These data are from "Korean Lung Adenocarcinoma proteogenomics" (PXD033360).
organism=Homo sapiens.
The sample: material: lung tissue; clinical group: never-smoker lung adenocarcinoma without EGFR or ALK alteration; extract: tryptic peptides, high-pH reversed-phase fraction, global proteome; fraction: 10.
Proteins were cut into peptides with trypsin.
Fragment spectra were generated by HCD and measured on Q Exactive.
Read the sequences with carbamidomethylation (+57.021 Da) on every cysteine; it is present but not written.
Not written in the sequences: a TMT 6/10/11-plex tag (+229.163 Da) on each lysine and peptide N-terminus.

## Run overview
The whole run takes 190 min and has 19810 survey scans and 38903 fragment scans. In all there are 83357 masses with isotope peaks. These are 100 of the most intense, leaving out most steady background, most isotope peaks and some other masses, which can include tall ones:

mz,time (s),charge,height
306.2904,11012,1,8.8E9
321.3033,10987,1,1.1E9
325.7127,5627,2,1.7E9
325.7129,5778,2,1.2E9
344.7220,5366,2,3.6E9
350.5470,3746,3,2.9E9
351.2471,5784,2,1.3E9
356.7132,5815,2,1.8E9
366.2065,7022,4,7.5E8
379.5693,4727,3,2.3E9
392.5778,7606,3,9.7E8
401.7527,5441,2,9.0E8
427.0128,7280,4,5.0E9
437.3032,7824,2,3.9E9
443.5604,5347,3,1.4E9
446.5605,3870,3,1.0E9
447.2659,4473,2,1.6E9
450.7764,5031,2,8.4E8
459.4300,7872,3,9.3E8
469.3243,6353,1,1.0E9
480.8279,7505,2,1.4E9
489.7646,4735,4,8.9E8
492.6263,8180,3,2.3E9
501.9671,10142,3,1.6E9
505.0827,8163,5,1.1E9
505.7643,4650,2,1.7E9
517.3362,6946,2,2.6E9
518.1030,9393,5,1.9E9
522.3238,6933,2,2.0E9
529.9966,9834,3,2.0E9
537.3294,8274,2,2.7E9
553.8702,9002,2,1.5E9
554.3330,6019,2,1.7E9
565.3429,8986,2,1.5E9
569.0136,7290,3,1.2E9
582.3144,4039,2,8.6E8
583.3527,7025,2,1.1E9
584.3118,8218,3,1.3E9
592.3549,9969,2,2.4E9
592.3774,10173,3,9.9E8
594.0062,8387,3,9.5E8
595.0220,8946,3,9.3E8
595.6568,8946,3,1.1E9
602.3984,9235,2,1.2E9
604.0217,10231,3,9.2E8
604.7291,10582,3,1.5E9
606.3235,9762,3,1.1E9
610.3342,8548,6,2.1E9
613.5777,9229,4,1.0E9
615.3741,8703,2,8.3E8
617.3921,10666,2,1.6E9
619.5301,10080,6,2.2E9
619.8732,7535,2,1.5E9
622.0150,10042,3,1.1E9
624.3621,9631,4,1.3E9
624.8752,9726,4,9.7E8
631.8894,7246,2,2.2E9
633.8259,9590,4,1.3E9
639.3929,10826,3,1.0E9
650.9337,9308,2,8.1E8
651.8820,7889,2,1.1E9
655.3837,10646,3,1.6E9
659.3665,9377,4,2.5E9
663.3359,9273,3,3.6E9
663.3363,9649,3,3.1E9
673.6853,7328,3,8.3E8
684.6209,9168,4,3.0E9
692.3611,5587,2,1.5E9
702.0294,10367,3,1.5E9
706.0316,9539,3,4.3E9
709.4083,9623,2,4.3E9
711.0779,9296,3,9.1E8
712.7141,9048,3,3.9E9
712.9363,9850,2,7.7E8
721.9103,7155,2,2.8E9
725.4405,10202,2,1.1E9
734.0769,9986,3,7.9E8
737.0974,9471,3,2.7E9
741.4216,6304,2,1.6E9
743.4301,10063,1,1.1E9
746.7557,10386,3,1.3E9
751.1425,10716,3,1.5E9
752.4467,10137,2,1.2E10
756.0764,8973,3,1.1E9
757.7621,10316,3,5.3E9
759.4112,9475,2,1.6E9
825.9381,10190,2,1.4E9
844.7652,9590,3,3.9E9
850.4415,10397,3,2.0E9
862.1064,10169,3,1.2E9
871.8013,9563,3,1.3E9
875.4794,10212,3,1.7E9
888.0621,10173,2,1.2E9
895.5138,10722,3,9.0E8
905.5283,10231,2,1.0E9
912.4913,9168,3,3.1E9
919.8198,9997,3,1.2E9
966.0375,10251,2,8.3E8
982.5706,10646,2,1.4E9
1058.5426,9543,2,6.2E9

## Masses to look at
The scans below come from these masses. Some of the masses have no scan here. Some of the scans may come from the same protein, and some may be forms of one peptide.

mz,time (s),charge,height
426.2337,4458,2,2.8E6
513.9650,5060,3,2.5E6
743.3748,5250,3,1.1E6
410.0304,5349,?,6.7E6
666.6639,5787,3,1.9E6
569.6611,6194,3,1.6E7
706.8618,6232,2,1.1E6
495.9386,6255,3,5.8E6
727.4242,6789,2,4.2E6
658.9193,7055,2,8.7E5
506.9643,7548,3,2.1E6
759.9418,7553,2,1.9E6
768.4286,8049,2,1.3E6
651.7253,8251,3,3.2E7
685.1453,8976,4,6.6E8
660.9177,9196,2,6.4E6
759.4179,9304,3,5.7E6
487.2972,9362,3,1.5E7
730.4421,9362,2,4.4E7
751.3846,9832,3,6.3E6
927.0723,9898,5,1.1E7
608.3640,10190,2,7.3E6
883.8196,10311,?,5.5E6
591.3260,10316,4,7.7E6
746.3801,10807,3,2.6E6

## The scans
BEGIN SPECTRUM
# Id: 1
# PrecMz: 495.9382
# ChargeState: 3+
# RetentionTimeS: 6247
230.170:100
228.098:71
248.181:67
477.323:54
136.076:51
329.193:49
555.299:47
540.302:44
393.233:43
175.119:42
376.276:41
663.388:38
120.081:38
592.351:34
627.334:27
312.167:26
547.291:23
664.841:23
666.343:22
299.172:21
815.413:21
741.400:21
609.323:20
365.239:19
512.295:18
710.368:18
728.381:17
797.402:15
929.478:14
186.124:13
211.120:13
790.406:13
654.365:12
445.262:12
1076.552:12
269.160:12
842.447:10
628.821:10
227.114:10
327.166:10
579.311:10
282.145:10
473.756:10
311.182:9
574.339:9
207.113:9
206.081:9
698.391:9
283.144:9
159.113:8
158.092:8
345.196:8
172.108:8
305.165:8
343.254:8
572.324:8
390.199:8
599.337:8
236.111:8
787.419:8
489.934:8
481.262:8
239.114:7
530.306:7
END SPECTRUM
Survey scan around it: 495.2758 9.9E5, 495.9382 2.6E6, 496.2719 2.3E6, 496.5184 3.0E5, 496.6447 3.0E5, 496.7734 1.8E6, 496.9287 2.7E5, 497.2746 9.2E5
Proposed sequence: no peptide assigned

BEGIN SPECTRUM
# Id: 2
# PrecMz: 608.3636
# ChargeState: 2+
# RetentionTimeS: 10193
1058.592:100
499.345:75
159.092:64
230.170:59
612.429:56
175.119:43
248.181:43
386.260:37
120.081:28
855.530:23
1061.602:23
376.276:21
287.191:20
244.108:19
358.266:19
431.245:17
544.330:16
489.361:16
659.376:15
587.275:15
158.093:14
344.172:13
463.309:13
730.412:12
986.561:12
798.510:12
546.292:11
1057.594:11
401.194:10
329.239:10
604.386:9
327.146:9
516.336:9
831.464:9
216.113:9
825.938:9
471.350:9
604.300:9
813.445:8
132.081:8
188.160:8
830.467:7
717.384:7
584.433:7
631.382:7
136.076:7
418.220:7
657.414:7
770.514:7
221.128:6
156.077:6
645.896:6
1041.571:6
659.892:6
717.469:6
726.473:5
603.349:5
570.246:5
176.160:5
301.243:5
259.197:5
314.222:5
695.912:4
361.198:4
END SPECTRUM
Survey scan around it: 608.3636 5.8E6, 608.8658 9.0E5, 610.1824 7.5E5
Proposed sequence: GVLLWGWR
Confidence: 99%
Peak identities:
y1 +R	175.119
y2 +W	361.198
y3 +G	418.220
y4 +W	604.300
y5 +L	717.384
y6 +L	830.467
b1 +G	287.191
b2 +V	386.260
b3 +L	499.345
b4 +L	612.429
b5 +W	798.510
b6 +G	855.530
y1-NH3	158.093
y2-NH3	344.172
y3-NH3	401.194
y4-NH3	587.275
y6-NH3	813.445
a1	259.197
a2	358.266
a3	471.350
a4	584.433
a5	770.514
int WG-CO	216.113
int WG	244.108
imm. W	159.092
intact tag	230.170
Probably mixed in: VCGLATFEIDLK (3+), giving y1 376.276, y2 489.361, b3 546.292, y3 604.386, b4 659.376, y4 717.469, b5 730.412, b6 831.464

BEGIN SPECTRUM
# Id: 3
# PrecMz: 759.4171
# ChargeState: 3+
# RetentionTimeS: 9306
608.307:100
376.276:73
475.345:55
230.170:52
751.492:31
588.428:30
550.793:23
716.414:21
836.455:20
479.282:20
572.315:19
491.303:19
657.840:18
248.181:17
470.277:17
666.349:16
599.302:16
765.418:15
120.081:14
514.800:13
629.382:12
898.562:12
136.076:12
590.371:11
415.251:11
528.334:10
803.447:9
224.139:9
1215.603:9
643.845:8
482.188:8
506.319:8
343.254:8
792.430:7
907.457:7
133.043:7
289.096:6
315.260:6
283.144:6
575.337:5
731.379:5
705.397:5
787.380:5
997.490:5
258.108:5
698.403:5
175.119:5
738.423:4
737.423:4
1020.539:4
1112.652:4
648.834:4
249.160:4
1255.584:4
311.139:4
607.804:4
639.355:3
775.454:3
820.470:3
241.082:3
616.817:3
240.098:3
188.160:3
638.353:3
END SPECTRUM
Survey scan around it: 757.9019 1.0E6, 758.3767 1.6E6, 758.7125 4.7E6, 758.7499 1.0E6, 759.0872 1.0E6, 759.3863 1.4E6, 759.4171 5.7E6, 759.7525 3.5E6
Proposed sequence: GQLTSSM[Oxidation]VDDVFYIVK
Confidence: 90%
Peak identities:
y1 +K	376.276
y2 +V	475.345
y3 +I	588.428
y4 +Y	751.492
y5 +F	898.562
y7 +DV	1112.652
b2 +GQ	415.251
b3 +L	528.334
b4 +T	629.382
b5 +S	716.414
b6 +S	803.447
b5-H2O	698.403
b10-CH4SO	1215.603
a6	775.454
imm. F	120.081
imm. Y	136.076
intact tag	230.170
Probably mixed in: IYCVACQELDSDVDK (3+), giving y2 491.303, b2 506.319, y3 590.371, b3 666.349, y4 705.397, b4 765.418, y5 792.430, b5 836.455, y6 907.457, y7 1020.539

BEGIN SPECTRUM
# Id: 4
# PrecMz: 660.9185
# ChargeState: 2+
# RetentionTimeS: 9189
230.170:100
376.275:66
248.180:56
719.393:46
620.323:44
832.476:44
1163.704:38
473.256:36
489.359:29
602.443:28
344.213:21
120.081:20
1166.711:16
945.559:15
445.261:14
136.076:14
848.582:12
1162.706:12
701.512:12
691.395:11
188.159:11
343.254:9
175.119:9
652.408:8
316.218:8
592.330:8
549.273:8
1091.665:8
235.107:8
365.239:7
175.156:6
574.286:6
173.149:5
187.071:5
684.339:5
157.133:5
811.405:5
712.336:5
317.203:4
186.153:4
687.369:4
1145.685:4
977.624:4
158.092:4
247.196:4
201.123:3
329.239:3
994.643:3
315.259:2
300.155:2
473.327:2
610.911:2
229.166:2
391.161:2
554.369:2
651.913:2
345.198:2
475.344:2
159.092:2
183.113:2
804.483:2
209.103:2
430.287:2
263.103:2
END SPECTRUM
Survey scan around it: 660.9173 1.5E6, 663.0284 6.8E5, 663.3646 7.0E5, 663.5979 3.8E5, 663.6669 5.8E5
Proposed sequence: NEFVLIK
Confidence: 98%
Peak identities:
y1 +K	376.275
y2 +I	489.359
y3 +L	602.443
y4 +V	701.512
y5 +F	848.582
y6 +E	977.624
b1 +N	344.213
b2 +E	473.256
b3 +F	620.323
b4 +V	719.393
b5 +L	832.476
b6 +I	945.559
a1	316.218
a2	445.261
a3	592.330
a4	691.395
a5	804.483
precursor-H2O^2+	651.913
precursor-NH3^2+	652.408
imm. F	120.081
intact tag	230.170

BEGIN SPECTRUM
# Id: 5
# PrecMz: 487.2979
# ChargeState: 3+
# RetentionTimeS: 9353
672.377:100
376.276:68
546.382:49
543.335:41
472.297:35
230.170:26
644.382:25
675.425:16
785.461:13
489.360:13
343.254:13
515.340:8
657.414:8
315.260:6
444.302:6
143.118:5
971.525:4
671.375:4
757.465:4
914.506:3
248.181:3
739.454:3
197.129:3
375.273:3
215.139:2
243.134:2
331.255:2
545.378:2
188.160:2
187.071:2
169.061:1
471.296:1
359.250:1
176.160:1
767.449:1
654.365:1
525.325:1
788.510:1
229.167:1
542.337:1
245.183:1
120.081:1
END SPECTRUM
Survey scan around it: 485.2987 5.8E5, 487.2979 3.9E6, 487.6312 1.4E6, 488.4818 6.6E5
Proposed sequence: LQ[Deamidated]AEIEGLK
Confidence: 99%
Peak identities:
y1 +K	376.276
y2 +L	489.360
y2^2+	245.183
y3 +G	546.382
y4 +E	675.425
y5 +I	788.510
b1 +L	343.254
b2 +Q[Deamidated]	472.297
b3 +A	543.335
b4 +E	672.377
b5 +I	785.461
b6 +E	914.506
b7 +G	971.525
y1-NH3	359.250
y4-H2O	657.414
b3-H2O	525.325
b4-H2O	654.365
b5-H2O	767.449
a1	315.260
a2	444.302
a3	515.340
a4	644.382
a5	757.465
int EG-H2O	169.061
int EG	187.071
int EI-CO	215.139
int EI	243.134
intact tag	230.170

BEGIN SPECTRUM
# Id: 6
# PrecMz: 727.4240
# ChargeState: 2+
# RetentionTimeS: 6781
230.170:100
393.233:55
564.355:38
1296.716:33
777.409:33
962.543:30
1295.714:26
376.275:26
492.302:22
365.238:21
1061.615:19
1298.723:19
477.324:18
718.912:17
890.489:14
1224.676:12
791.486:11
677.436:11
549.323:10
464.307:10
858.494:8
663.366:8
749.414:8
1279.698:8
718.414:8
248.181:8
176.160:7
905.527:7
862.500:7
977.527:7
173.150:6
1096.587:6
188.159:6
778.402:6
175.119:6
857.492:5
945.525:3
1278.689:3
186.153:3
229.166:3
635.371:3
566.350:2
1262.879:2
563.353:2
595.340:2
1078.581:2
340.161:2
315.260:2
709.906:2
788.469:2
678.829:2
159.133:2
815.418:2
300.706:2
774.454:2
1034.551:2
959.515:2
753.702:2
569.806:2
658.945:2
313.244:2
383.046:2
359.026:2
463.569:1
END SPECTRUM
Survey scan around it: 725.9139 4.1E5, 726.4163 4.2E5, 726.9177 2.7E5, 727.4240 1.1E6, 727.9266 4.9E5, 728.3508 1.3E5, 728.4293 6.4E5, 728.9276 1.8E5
Proposed sequence: YVGNNISTK
Confidence: 99%
Peak identities:
y1 +K	376.275
y2 +T	477.324
y3 +S	564.355
y4 +I	677.436
y5 +N	791.486
y6 +N	905.527
y7 +G	962.543
y8 +V	1061.615
b1 +Y	393.233
b2 +V	492.302
b3 +G	549.323
b4 +N	663.366
b5 +N	777.409
b6 +I	890.489
b7 +S	977.527
b8 +T	1078.581
y5-NH3	774.454
y7-NH3	945.525
b7-H2O	959.515
a1	365.238
a2	464.307
a4	635.371
a5	749.414
a6	862.500
precursor-H2O^2+	718.414
precursor-NH3^2+	718.912
intact tag	230.170

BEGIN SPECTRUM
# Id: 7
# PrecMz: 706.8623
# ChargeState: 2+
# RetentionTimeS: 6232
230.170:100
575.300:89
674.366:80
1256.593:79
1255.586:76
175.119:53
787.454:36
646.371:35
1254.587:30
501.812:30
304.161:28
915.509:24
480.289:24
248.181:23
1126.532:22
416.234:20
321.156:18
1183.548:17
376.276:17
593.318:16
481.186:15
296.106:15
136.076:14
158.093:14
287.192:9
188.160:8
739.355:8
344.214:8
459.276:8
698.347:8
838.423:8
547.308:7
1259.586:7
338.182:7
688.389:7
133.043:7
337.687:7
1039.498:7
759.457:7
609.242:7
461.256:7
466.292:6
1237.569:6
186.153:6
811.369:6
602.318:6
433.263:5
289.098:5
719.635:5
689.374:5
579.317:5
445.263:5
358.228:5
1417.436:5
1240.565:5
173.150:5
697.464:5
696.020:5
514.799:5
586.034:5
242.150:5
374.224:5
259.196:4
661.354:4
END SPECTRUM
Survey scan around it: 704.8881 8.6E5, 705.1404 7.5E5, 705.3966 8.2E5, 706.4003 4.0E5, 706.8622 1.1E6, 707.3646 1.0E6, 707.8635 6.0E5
Proposed sequence: GSSNVIQCYR
Confidence: 99%
Peak identities:
y1 +R	175.119
y2 +Y	338.182
y5 +IQC	739.355
y6 +V	838.423
y8 +SN	1039.498
y9 +S	1126.532
b1 +G	287.192
b2 +S	374.224
b3 +S	461.256
b4 +N	575.300
b5 +V	674.366
b6 +I	787.454
b7 +Q	915.509
y1-NH3	158.093
y2-NH3	321.156
y3-NH3	481.186
y4-NH3	609.242
a1	259.196
a3	433.263
a4	547.308
a5	646.371
a6	759.457
precursor-NH3^2+	698.347
imm. C(cam)	133.043
imm. Y	136.076
intact tag	230.170

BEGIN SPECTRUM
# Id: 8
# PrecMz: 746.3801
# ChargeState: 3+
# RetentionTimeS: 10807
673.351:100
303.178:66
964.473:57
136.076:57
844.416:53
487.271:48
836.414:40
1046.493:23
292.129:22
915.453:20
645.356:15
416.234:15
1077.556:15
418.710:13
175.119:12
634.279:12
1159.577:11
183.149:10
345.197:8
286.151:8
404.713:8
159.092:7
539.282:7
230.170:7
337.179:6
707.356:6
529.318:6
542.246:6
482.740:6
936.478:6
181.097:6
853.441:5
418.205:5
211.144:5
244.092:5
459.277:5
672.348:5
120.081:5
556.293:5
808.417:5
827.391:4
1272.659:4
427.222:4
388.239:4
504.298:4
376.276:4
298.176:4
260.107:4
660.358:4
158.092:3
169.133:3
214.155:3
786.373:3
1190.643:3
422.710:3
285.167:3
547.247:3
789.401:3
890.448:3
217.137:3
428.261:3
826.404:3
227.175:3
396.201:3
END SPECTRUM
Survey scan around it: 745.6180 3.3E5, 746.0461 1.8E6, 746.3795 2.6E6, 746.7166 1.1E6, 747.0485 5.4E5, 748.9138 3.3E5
Proposed sequence: DAAWYQLLMAPLSEDQR via the M+1 peak
Confidence: 99%
Peak identities:
y1 +R	175.119
y2 +Q	303.178
y3 +D	418.205
y4 +E	547.247
y5 +S	634.279
y7 +PL	844.416
y7^2+	422.710
y8 +A	915.453
y9 +M	1046.493
y10 +L	1159.577
y11 +L	1272.659
b1 +D	345.197
b2 +A	416.234
b3 +A	487.271
b4 +W	673.351
b5 +Y	836.414
b6 +Q	964.473
b7 +L	1077.556
b8 +L	1190.643
y1-NH3	158.092
y2-H2O	285.167
y2-NH3	286.151
y7-H2O	826.404
y7-NH3	827.391
a2	388.239
a3	459.277
a4	645.356
a5	808.417
a6	936.478
int PL-CO	183.149
int PL	211.144
int LL	227.175
int DQ	244.092
int YQ	292.129
int PLS	298.176
int PLSE	427.222
int PLSED	542.246
imm. Y	136.076
imm. W	159.092
intact tag	230.170

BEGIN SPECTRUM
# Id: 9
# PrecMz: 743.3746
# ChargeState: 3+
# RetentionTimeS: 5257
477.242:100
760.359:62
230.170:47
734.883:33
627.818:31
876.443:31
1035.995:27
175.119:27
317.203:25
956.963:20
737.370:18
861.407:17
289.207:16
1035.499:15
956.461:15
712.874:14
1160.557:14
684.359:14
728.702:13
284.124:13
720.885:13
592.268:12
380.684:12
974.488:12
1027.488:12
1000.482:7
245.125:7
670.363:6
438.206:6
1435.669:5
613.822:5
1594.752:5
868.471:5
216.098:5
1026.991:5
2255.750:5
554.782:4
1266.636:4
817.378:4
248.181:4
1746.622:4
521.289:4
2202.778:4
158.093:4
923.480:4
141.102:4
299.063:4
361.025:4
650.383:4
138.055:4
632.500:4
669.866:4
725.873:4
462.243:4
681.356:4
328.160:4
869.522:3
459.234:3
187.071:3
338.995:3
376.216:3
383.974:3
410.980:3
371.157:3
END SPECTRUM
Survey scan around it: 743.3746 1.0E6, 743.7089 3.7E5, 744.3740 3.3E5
Proposed sequence: SPPREGSQGELTPAN[Deamidated]SQSR
Confidence: 90%
Peak identities:
y1 +R	175.119
y4 +SQS	477.242
y5 +N[Deamidated]	592.268
y7 +PA	760.359
y7^2+	380.684
y8 +T	861.407
y9 +L	974.488
y11 +GE	1160.557
y18^2+	956.461
b1 +S	317.203
b10^2+	627.818
b11^2+ +L	684.359
b12^2+ +T	734.883
b15^2+ +PAN[Deamidated]	876.443
y1-NH3	158.093
y2-NH3	245.125
y4-H2O	459.234
b4-NH3	650.383
b7-NH3	923.480
b7-NH3^2+	462.243
b9-NH3^2+	554.782
b12-H2O^2+	725.873
a1	289.207
precursor-H2O^3+	737.370
int EG	187.071
int SQ	216.098
int PAN[Deamidated]	284.124
int PAN[Deamidated]S	371.157
intact tag	230.170
y18^2+ isotope	956.963

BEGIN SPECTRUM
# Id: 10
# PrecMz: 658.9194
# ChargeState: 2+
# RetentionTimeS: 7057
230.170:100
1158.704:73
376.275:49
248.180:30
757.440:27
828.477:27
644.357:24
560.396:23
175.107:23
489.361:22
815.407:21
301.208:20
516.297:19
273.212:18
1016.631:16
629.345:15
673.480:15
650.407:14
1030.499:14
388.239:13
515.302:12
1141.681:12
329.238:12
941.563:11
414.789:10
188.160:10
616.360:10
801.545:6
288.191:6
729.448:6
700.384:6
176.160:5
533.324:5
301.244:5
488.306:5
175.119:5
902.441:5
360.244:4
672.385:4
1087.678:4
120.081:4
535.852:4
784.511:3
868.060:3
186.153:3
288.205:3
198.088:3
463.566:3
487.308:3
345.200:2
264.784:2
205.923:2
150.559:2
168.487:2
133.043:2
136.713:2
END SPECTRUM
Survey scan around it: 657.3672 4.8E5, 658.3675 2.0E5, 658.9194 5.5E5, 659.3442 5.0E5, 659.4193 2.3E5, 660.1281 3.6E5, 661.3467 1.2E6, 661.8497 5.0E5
Proposed sequence: ASQQLALK
Confidence: 99%
Peak identities:
y1 +K	376.275
y2 +L	489.361
y3 +A	560.396
y4 +L	673.480
y5 +Q	801.545
y7 +SQ	1016.631
b1 +A	301.208
b2 +S	388.239
b3 +Q	516.297
b4 +Q	644.357
b5 +L	757.440
b6 +A	828.477
b7 +L	941.563
y5-NH3	784.511
a1	273.212
a2	360.244
a3	488.306
a4	616.360
a5	729.448
precursor-NH3^2+	650.407
intact tag	230.170

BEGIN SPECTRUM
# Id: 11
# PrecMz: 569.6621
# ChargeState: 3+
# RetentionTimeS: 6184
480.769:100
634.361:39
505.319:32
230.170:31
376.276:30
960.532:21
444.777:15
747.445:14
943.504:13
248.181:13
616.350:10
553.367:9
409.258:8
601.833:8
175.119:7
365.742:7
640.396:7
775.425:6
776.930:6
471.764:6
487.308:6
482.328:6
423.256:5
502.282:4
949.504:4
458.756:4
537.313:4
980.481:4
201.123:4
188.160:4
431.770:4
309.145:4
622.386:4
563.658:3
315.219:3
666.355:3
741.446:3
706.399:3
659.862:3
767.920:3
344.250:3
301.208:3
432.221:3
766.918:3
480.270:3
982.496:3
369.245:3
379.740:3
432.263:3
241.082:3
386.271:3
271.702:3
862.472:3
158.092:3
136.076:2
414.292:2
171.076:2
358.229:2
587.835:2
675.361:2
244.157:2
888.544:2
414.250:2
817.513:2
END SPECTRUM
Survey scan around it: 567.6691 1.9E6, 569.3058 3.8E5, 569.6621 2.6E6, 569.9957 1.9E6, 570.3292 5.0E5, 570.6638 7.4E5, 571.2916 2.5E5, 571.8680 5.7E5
Proposed sequence: RLASTSDIEEK
Confidence: 99%
Peak identities:
y1 +K	376.276
y2 +E	505.319
y3 +E	634.361
y4 +I	747.445
y5 +D	862.472
y6 +S	949.504
b1 +R	386.271
b5^2+	379.740
b6^2+ +S	423.256
b7 +D	960.532
b7^2+	480.769
b8^2+ +I	537.313
b9^2+ +E	601.833
b10^2+ +E	666.355
y2-H2O	487.308
y2-H2O^2+	244.157
y3-H2O	616.350
b2-NH3	482.328
b3-NH3	553.367
b4-NH3	640.396
b5-NH3	741.446
b6-H2O^2+	414.250
b7-NH3	943.504
b7-H2O^2+	471.764
precursor-H2O^3+	563.658
intact tag	230.170

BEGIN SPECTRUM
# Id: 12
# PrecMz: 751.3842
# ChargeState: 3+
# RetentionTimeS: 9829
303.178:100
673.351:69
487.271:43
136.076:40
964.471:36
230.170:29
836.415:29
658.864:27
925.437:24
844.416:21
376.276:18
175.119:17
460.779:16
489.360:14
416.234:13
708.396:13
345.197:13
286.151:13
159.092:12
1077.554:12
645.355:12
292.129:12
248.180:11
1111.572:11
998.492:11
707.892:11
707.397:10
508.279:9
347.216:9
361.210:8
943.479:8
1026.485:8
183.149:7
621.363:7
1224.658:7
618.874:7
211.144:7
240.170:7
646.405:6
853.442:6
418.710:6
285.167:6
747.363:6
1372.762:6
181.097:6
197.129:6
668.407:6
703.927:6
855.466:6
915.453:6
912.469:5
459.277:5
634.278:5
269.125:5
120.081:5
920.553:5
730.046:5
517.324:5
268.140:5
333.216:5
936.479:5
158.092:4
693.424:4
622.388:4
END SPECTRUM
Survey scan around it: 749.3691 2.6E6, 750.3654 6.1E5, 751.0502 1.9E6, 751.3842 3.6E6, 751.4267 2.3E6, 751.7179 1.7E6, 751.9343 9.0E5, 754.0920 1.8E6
Proposed sequence: DAAWYQLLM[Oxidation]APLSEDQR
Confidence: 90%
Peak identities:
y1 +R	175.119
y2 +Q	303.178
y5 +SED	634.278
y6 +L	747.363
y7 +P	844.416
y8 +A	915.453
b1 +D	345.197
b2 +A	416.234
b3 +A	487.271
b4 +W	673.351
b5 +Y	836.415
b6 +Q	964.471
b7 +L	1077.554
y1-NH3	158.092
y2-H2O	285.167
y2-NH3	286.151
y9-CH4SO	998.492
y10-CH4SO	1111.572
y11-CH4SO	1224.658
a3	459.277
a4	645.355
a6	936.479
precursor-CH4SO^3+	730.046
int PL-CO	183.149
int PL	211.144
int YQ	292.129
imm. Y	136.076
imm. W	159.092
intact tag	230.170

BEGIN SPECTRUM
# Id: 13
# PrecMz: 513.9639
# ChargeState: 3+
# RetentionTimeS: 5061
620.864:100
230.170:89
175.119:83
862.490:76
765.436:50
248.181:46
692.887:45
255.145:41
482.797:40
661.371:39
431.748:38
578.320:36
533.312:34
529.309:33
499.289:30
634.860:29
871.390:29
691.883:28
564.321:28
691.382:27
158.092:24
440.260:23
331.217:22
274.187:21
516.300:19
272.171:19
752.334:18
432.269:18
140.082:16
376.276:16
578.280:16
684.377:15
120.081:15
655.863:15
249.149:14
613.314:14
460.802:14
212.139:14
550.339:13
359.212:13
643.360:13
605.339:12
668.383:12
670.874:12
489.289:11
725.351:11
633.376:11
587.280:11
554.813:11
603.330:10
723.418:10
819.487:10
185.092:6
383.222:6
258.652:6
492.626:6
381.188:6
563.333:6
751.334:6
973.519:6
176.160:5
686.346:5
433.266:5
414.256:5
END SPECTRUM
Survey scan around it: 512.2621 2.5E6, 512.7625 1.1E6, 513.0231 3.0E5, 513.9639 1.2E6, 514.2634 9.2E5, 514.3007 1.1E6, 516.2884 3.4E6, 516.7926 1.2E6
Proposed sequence: TTTQPPRGSIPR
Confidence: 99%
Peak identities:
y1 +R	175.119
y2 +P	272.171
y5 +GSI	529.309
y8^2+ +PPR	440.260
y10^2+ +TQ	554.813
y11^2+ +T	605.339
b1 +T	331.217
b2 +T	432.269
b3 +T	533.312
b4 +Q	661.371
b9^2+	578.320
b10^2+ +I	634.860
y1-NH3	158.092
y2-NH3	255.145
y6-NH3	668.383
y7-NH3	765.436
y7-NH3^2+	383.222
y8-NH3	862.490
y8-NH3^2+	431.748
b2-H2O	414.256
b4-H2O	643.360
a4	633.376
intact tag	230.170

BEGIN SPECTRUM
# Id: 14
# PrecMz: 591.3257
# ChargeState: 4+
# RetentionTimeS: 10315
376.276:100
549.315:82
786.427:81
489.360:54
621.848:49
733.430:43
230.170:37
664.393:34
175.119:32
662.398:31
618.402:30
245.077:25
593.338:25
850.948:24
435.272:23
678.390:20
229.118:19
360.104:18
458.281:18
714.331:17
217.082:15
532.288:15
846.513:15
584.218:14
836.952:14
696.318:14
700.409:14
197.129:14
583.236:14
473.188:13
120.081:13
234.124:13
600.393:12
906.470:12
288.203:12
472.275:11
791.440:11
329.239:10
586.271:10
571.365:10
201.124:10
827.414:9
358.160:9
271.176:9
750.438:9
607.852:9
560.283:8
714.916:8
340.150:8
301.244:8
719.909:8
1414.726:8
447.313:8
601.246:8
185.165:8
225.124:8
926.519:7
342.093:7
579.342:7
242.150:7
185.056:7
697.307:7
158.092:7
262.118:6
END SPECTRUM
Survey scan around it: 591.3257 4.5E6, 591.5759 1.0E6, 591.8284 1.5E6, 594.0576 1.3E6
Proposed sequence: VELESRLEGLTDEINFLR
Confidence: 99%
Peak identities:
y1 +R	175.119
y2 +L	288.203
y3 +F	435.272
y4 +N	549.315
y5 +I	662.398
y6 +E	791.440
y7 +D	906.470
b1 +V	329.239
b2 +E	458.281
b3 +L	571.365
b4 +E	700.409
b6^2+ +SR	472.275
b8^2+ +LE	593.338
b9^2+ +G	621.848
b10^2+ +L	678.390
b12^2+ +TD	786.427
b13^2+ +E	850.948
y1-NH3	158.092
y2-NH3	271.176
y4-NH3	532.288
b6-NH3	926.519
b11-H2O^2+	719.909
a1	301.244
int ES	217.082
int NF-CO	234.124
int DE	245.077
int NF	262.118
int DEI-H2O	340.150
int DEI	358.160
imm. F	120.081
intact tag	230.170

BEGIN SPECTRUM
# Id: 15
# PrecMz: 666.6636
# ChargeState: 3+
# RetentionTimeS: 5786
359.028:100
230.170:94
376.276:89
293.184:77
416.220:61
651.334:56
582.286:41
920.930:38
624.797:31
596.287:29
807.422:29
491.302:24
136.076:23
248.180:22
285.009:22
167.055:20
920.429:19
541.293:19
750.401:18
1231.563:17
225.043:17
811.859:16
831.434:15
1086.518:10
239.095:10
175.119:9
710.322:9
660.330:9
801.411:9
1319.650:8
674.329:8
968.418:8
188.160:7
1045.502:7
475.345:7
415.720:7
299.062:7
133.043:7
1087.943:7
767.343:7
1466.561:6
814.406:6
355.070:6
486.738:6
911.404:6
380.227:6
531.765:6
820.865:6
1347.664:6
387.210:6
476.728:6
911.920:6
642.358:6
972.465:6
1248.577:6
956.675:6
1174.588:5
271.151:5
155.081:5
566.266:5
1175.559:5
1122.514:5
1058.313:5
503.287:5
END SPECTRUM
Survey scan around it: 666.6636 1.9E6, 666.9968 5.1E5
Proposed sequence: LCRGDSSGEGVCDK
Confidence: 99%
Peak identities:
y1 +K	376.276
y2 +D	491.302
y3 +C	651.334
y4 +V	750.401
y5 +G	807.422
b2 +LC	503.287
b5 +RGD	831.434
b5^2+	416.220
b8^2+ +SSG	531.765
b9^2+ +E	596.287
b10 +G	1248.577
b10^2+	624.797
b11 +V	1347.664
b11^2+	674.329
b13^2+ +CD	811.859
b3-NH3	642.358
b5-NH3	814.406
b8-NH3	1045.502
b10-NH3	1231.563
a11	1319.650
imm. C(cam)	133.043
intact tag	230.170

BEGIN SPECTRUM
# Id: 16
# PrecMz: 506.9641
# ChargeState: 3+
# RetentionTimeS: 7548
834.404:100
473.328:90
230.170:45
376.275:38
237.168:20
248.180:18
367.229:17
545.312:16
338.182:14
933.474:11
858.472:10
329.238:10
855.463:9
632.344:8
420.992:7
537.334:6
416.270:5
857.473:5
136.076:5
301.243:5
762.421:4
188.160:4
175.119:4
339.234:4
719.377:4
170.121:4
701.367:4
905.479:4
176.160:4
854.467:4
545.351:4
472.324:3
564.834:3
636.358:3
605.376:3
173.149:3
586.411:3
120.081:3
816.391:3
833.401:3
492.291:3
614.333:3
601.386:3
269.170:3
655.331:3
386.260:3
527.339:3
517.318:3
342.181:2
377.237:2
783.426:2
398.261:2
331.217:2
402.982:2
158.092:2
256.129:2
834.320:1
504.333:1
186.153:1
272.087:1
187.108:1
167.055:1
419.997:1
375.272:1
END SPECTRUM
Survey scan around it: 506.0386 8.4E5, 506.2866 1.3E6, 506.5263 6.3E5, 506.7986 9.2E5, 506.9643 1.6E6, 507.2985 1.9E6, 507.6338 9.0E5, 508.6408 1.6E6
Proposed sequence: VSESSDVLPK
Confidence: 99%
Peak identities:
y1 +K	376.275
y2 +P	473.328
y2^2+	237.168
y3 +L	586.411
b1 +V	329.238
b2 +S	416.270
b3 +E	545.312
b4 +S	632.344
b5 +S	719.377
b6 +D	834.404
b7 +V	933.474
b2-H2O	398.261
b4-H2O	614.333
b5-H2O	701.367
b6-H2O	816.391
a1	301.243
a3	517.318
a7	905.479
intact tag	230.170

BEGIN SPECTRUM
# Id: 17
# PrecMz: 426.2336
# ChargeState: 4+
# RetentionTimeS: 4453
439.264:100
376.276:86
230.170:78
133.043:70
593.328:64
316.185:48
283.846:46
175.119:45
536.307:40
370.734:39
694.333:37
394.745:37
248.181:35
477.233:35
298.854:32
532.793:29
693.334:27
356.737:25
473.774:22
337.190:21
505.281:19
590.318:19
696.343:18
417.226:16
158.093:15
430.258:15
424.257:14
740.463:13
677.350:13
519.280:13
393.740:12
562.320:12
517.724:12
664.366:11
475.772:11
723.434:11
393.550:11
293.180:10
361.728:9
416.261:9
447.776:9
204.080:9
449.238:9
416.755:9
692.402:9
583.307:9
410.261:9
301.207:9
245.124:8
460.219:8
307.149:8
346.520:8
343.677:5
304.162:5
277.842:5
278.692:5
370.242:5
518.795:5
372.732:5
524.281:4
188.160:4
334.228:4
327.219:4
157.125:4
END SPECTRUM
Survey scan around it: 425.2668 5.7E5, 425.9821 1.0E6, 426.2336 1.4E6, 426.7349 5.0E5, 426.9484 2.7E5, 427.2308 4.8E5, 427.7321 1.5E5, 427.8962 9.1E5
Proposed sequence: IRGPSHCAGCK via the M+1 peak
Confidence: 99%
Peak identities:
y1 +K	376.276
y2 +C	536.307
y3 +G	593.328
y4 +A	664.366
b3^2+ +IRG	278.692
b4^2+ +P	327.219
b5 +S	740.463
b5^2+	370.734
b6^2+ +H	439.264
b6^3+	293.180
b7^2+ +C	519.280
b7^3+	346.520
b9^2+ +AG	583.307
b5-NH3	723.434
b5-H2O^2+	361.728
b6-H2O^2+	430.258
imm. C(cam)	133.043
intact tag	230.170

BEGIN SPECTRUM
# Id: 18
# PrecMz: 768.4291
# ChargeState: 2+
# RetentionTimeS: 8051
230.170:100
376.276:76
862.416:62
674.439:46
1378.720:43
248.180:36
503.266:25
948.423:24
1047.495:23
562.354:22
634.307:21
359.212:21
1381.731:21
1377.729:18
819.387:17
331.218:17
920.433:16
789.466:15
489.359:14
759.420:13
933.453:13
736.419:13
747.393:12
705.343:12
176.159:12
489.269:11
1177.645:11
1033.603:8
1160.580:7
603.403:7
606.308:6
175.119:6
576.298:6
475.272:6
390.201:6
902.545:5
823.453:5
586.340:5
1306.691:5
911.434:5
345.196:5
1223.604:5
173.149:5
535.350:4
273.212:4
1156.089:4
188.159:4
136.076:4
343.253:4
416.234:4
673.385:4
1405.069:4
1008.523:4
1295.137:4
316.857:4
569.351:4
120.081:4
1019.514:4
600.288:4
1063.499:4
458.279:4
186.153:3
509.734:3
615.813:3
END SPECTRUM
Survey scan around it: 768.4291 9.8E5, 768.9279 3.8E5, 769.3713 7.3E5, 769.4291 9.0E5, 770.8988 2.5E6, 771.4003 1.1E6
Proposed sequence: EGSMIDANLK
Confidence: 99%
Peak identities:
y1 +K	376.276
y2 +L	489.359
y3 +N	603.403
y4 +A	674.439
y5 +D	789.466
y6 +I	902.545
y9 +GSM	1177.645
b1 +E	359.212
b2 +G	416.234
b3 +S	503.266
b4 +M	634.307
b5 +I	747.393
b6 +D	862.416
b7 +A	933.453
b8 +N	1047.495
b9 +L	1160.580
a1	331.218
a3	475.272
a4	606.308
precursor-H2O^2+	759.420
intact tag	230.170

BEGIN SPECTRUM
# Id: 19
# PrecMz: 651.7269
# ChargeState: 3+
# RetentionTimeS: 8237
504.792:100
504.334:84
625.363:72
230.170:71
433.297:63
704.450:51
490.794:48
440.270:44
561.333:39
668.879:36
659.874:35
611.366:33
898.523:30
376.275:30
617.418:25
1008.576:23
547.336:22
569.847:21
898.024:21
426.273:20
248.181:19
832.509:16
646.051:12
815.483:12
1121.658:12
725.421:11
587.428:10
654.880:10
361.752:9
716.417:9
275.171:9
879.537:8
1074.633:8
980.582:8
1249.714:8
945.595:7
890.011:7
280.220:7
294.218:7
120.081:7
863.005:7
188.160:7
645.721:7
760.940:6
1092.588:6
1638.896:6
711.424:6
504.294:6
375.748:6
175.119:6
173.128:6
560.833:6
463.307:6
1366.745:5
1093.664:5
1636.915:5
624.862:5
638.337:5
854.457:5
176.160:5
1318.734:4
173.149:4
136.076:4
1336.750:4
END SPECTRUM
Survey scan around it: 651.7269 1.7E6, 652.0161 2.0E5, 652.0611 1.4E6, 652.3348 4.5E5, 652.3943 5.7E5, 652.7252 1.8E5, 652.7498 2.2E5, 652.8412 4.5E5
Proposed sequence: KYEELQSLAGK
Confidence: 99%
Peak identities:
y1 +K	376.275
y2 +G	433.297
y3 +A	504.334
y4 +L	617.418
y5 +S	704.450
y6 +Q	832.509
y7 +L	945.595
y8 +E	1074.633
y10 +YE	1366.745
b1 +K	587.428
b1^2+	294.218
b2^2+ +Y	375.748
b3 +E	879.537
b3^2+	440.270
b4 +E	1008.576
b4^2+	504.792
b5 +L	1121.658
b5^2+	561.333
b6 +Q	1249.714
b6^2+	625.363
b7 +S	1336.750
b7^2+	668.879
b8^2+ +L	725.421
b9^2+ +A	760.940
y6-NH3	815.483
b7-H2O	1318.734
b7-H2O^2+	659.874
b8-H2O^2+	716.417
a4	980.582
a5	1093.664
precursor-H2O^3+	645.721
precursor-NH3^3+	646.051
imm. Y	136.076
intact tag	230.170

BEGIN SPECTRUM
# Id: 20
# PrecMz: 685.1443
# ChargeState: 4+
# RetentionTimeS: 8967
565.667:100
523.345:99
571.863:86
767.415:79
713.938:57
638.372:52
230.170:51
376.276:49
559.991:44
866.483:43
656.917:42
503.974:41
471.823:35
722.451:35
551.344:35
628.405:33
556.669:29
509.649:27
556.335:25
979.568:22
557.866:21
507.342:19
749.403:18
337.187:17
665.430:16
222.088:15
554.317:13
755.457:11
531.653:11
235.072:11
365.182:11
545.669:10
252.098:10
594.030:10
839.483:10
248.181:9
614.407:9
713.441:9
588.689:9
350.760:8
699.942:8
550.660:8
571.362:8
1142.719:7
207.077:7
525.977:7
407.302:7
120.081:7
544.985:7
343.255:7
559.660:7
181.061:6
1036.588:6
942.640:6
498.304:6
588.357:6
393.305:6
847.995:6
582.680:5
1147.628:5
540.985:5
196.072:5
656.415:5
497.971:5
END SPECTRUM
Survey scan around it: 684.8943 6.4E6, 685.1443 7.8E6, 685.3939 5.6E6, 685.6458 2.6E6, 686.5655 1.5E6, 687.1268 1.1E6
Proposed sequence: LKLEAELGNM[Oxidation]QGLVEDFK
Confidence: 90%
Peak identities:
y1 +K	376.276
y2 +F	523.345
y3 +D	638.372
y4 +E	767.415
y5 +V	866.483
y6 +L	979.568
y7 +G	1036.588
b1 +L	343.255
b2^2+ +K	350.760
b3^2+ +L	407.302
b4 +E	942.640
b4^2+	471.823
b5^2+ +A	507.342
b6 +E	1142.719
b6^2+	571.863
b7^2+ +L	628.405
b8^2+ +G	656.917
b9^2+ +N	713.938
y4-H2O	749.403
y8-NH3	1147.628
imm. F	120.081
intact tag	230.170

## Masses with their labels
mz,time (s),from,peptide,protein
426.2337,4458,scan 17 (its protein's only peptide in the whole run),IRGPSHCAGCK via the M+1 peak,ABLIM3 (rests on one peptide)
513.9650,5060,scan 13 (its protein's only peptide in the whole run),TTTQPPRGSIPR,FAM241B (rests on one peptide)
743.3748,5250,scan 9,SPPREGSQGELTPAN[Deamidated]SQSR,GPS1
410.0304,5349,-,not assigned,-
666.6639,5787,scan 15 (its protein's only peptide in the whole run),LCRGDSSGEGVCDK,MELTF (rests on one peptide)
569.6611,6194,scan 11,RLASTSDIEEK,PPP1R12A
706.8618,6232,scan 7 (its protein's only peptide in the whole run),GSSNVIQCYR,ABLIM3 (rests on one peptide)
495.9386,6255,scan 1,not assigned,-
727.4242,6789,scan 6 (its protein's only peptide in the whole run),YVGNNISTK,EPB42 (rests on one peptide)
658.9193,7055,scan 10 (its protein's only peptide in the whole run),ASQQLALK,REP15 (rests on one peptide)
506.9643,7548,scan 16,VSESSDVLPK,KRT8 (or a close relative)
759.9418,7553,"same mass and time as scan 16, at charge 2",VSESSDVLPK,KRT8 (or a close relative)
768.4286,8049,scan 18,EGSMIDANLK,COG4
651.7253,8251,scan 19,KYEELQSLAGK,KRT8 (or a close relative)
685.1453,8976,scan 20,LKLEAELGNM[Oxidation]QGLVEDFK,KRT8 (or a close relative)
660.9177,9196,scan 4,NEFVLIK,KRT8 (or a close relative)
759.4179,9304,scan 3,GQLTSSM[Oxidation]VDDVFYIVK,COG4
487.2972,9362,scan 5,LQ[Deamidated]AEIEGLK,KRT8 (or a close relative)
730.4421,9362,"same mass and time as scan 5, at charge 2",LQ[Deamidated]AEIEGLK,KRT8 (or a close relative)
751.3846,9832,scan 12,DAAWYQLLM[Oxidation]APLSEDQR,IPO8
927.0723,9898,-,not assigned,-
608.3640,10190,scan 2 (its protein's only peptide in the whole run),GVLLWGWR,MUC6 (rests on one peptide)
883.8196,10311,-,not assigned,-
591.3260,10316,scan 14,VELESRLEGLTDEINFLR,KRT8 (or a close relative)
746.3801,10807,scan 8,DAAWYQLLMAPLSEDQR via the M+1 peak,IPO8

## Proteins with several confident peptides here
- Scans 3 and 18: 2 peptides of Conserved oligomeric Golgi complex subunit 4 (COG4, Q9H9E3). These scans cover residues 177-186 and 444-459 of its 785 residues.
- Scans 4, 5, 14, 16, 19 and 20: 6 peptides of Keratin, type II cytoskeletal 8 (KRT8, P05787). These scans cover residues 159-176, 191-197, 208-225, 285-295, 317-325 and 474-483 of its 483 residues. 1 of the peptides could also come from a close relative.
- Scans 7 and 17: 2 peptides of Actin-binding LIM protein 3 (ABLIM3, O94929). These scans cover residues 16-25 and 145-155 of its 683 residues.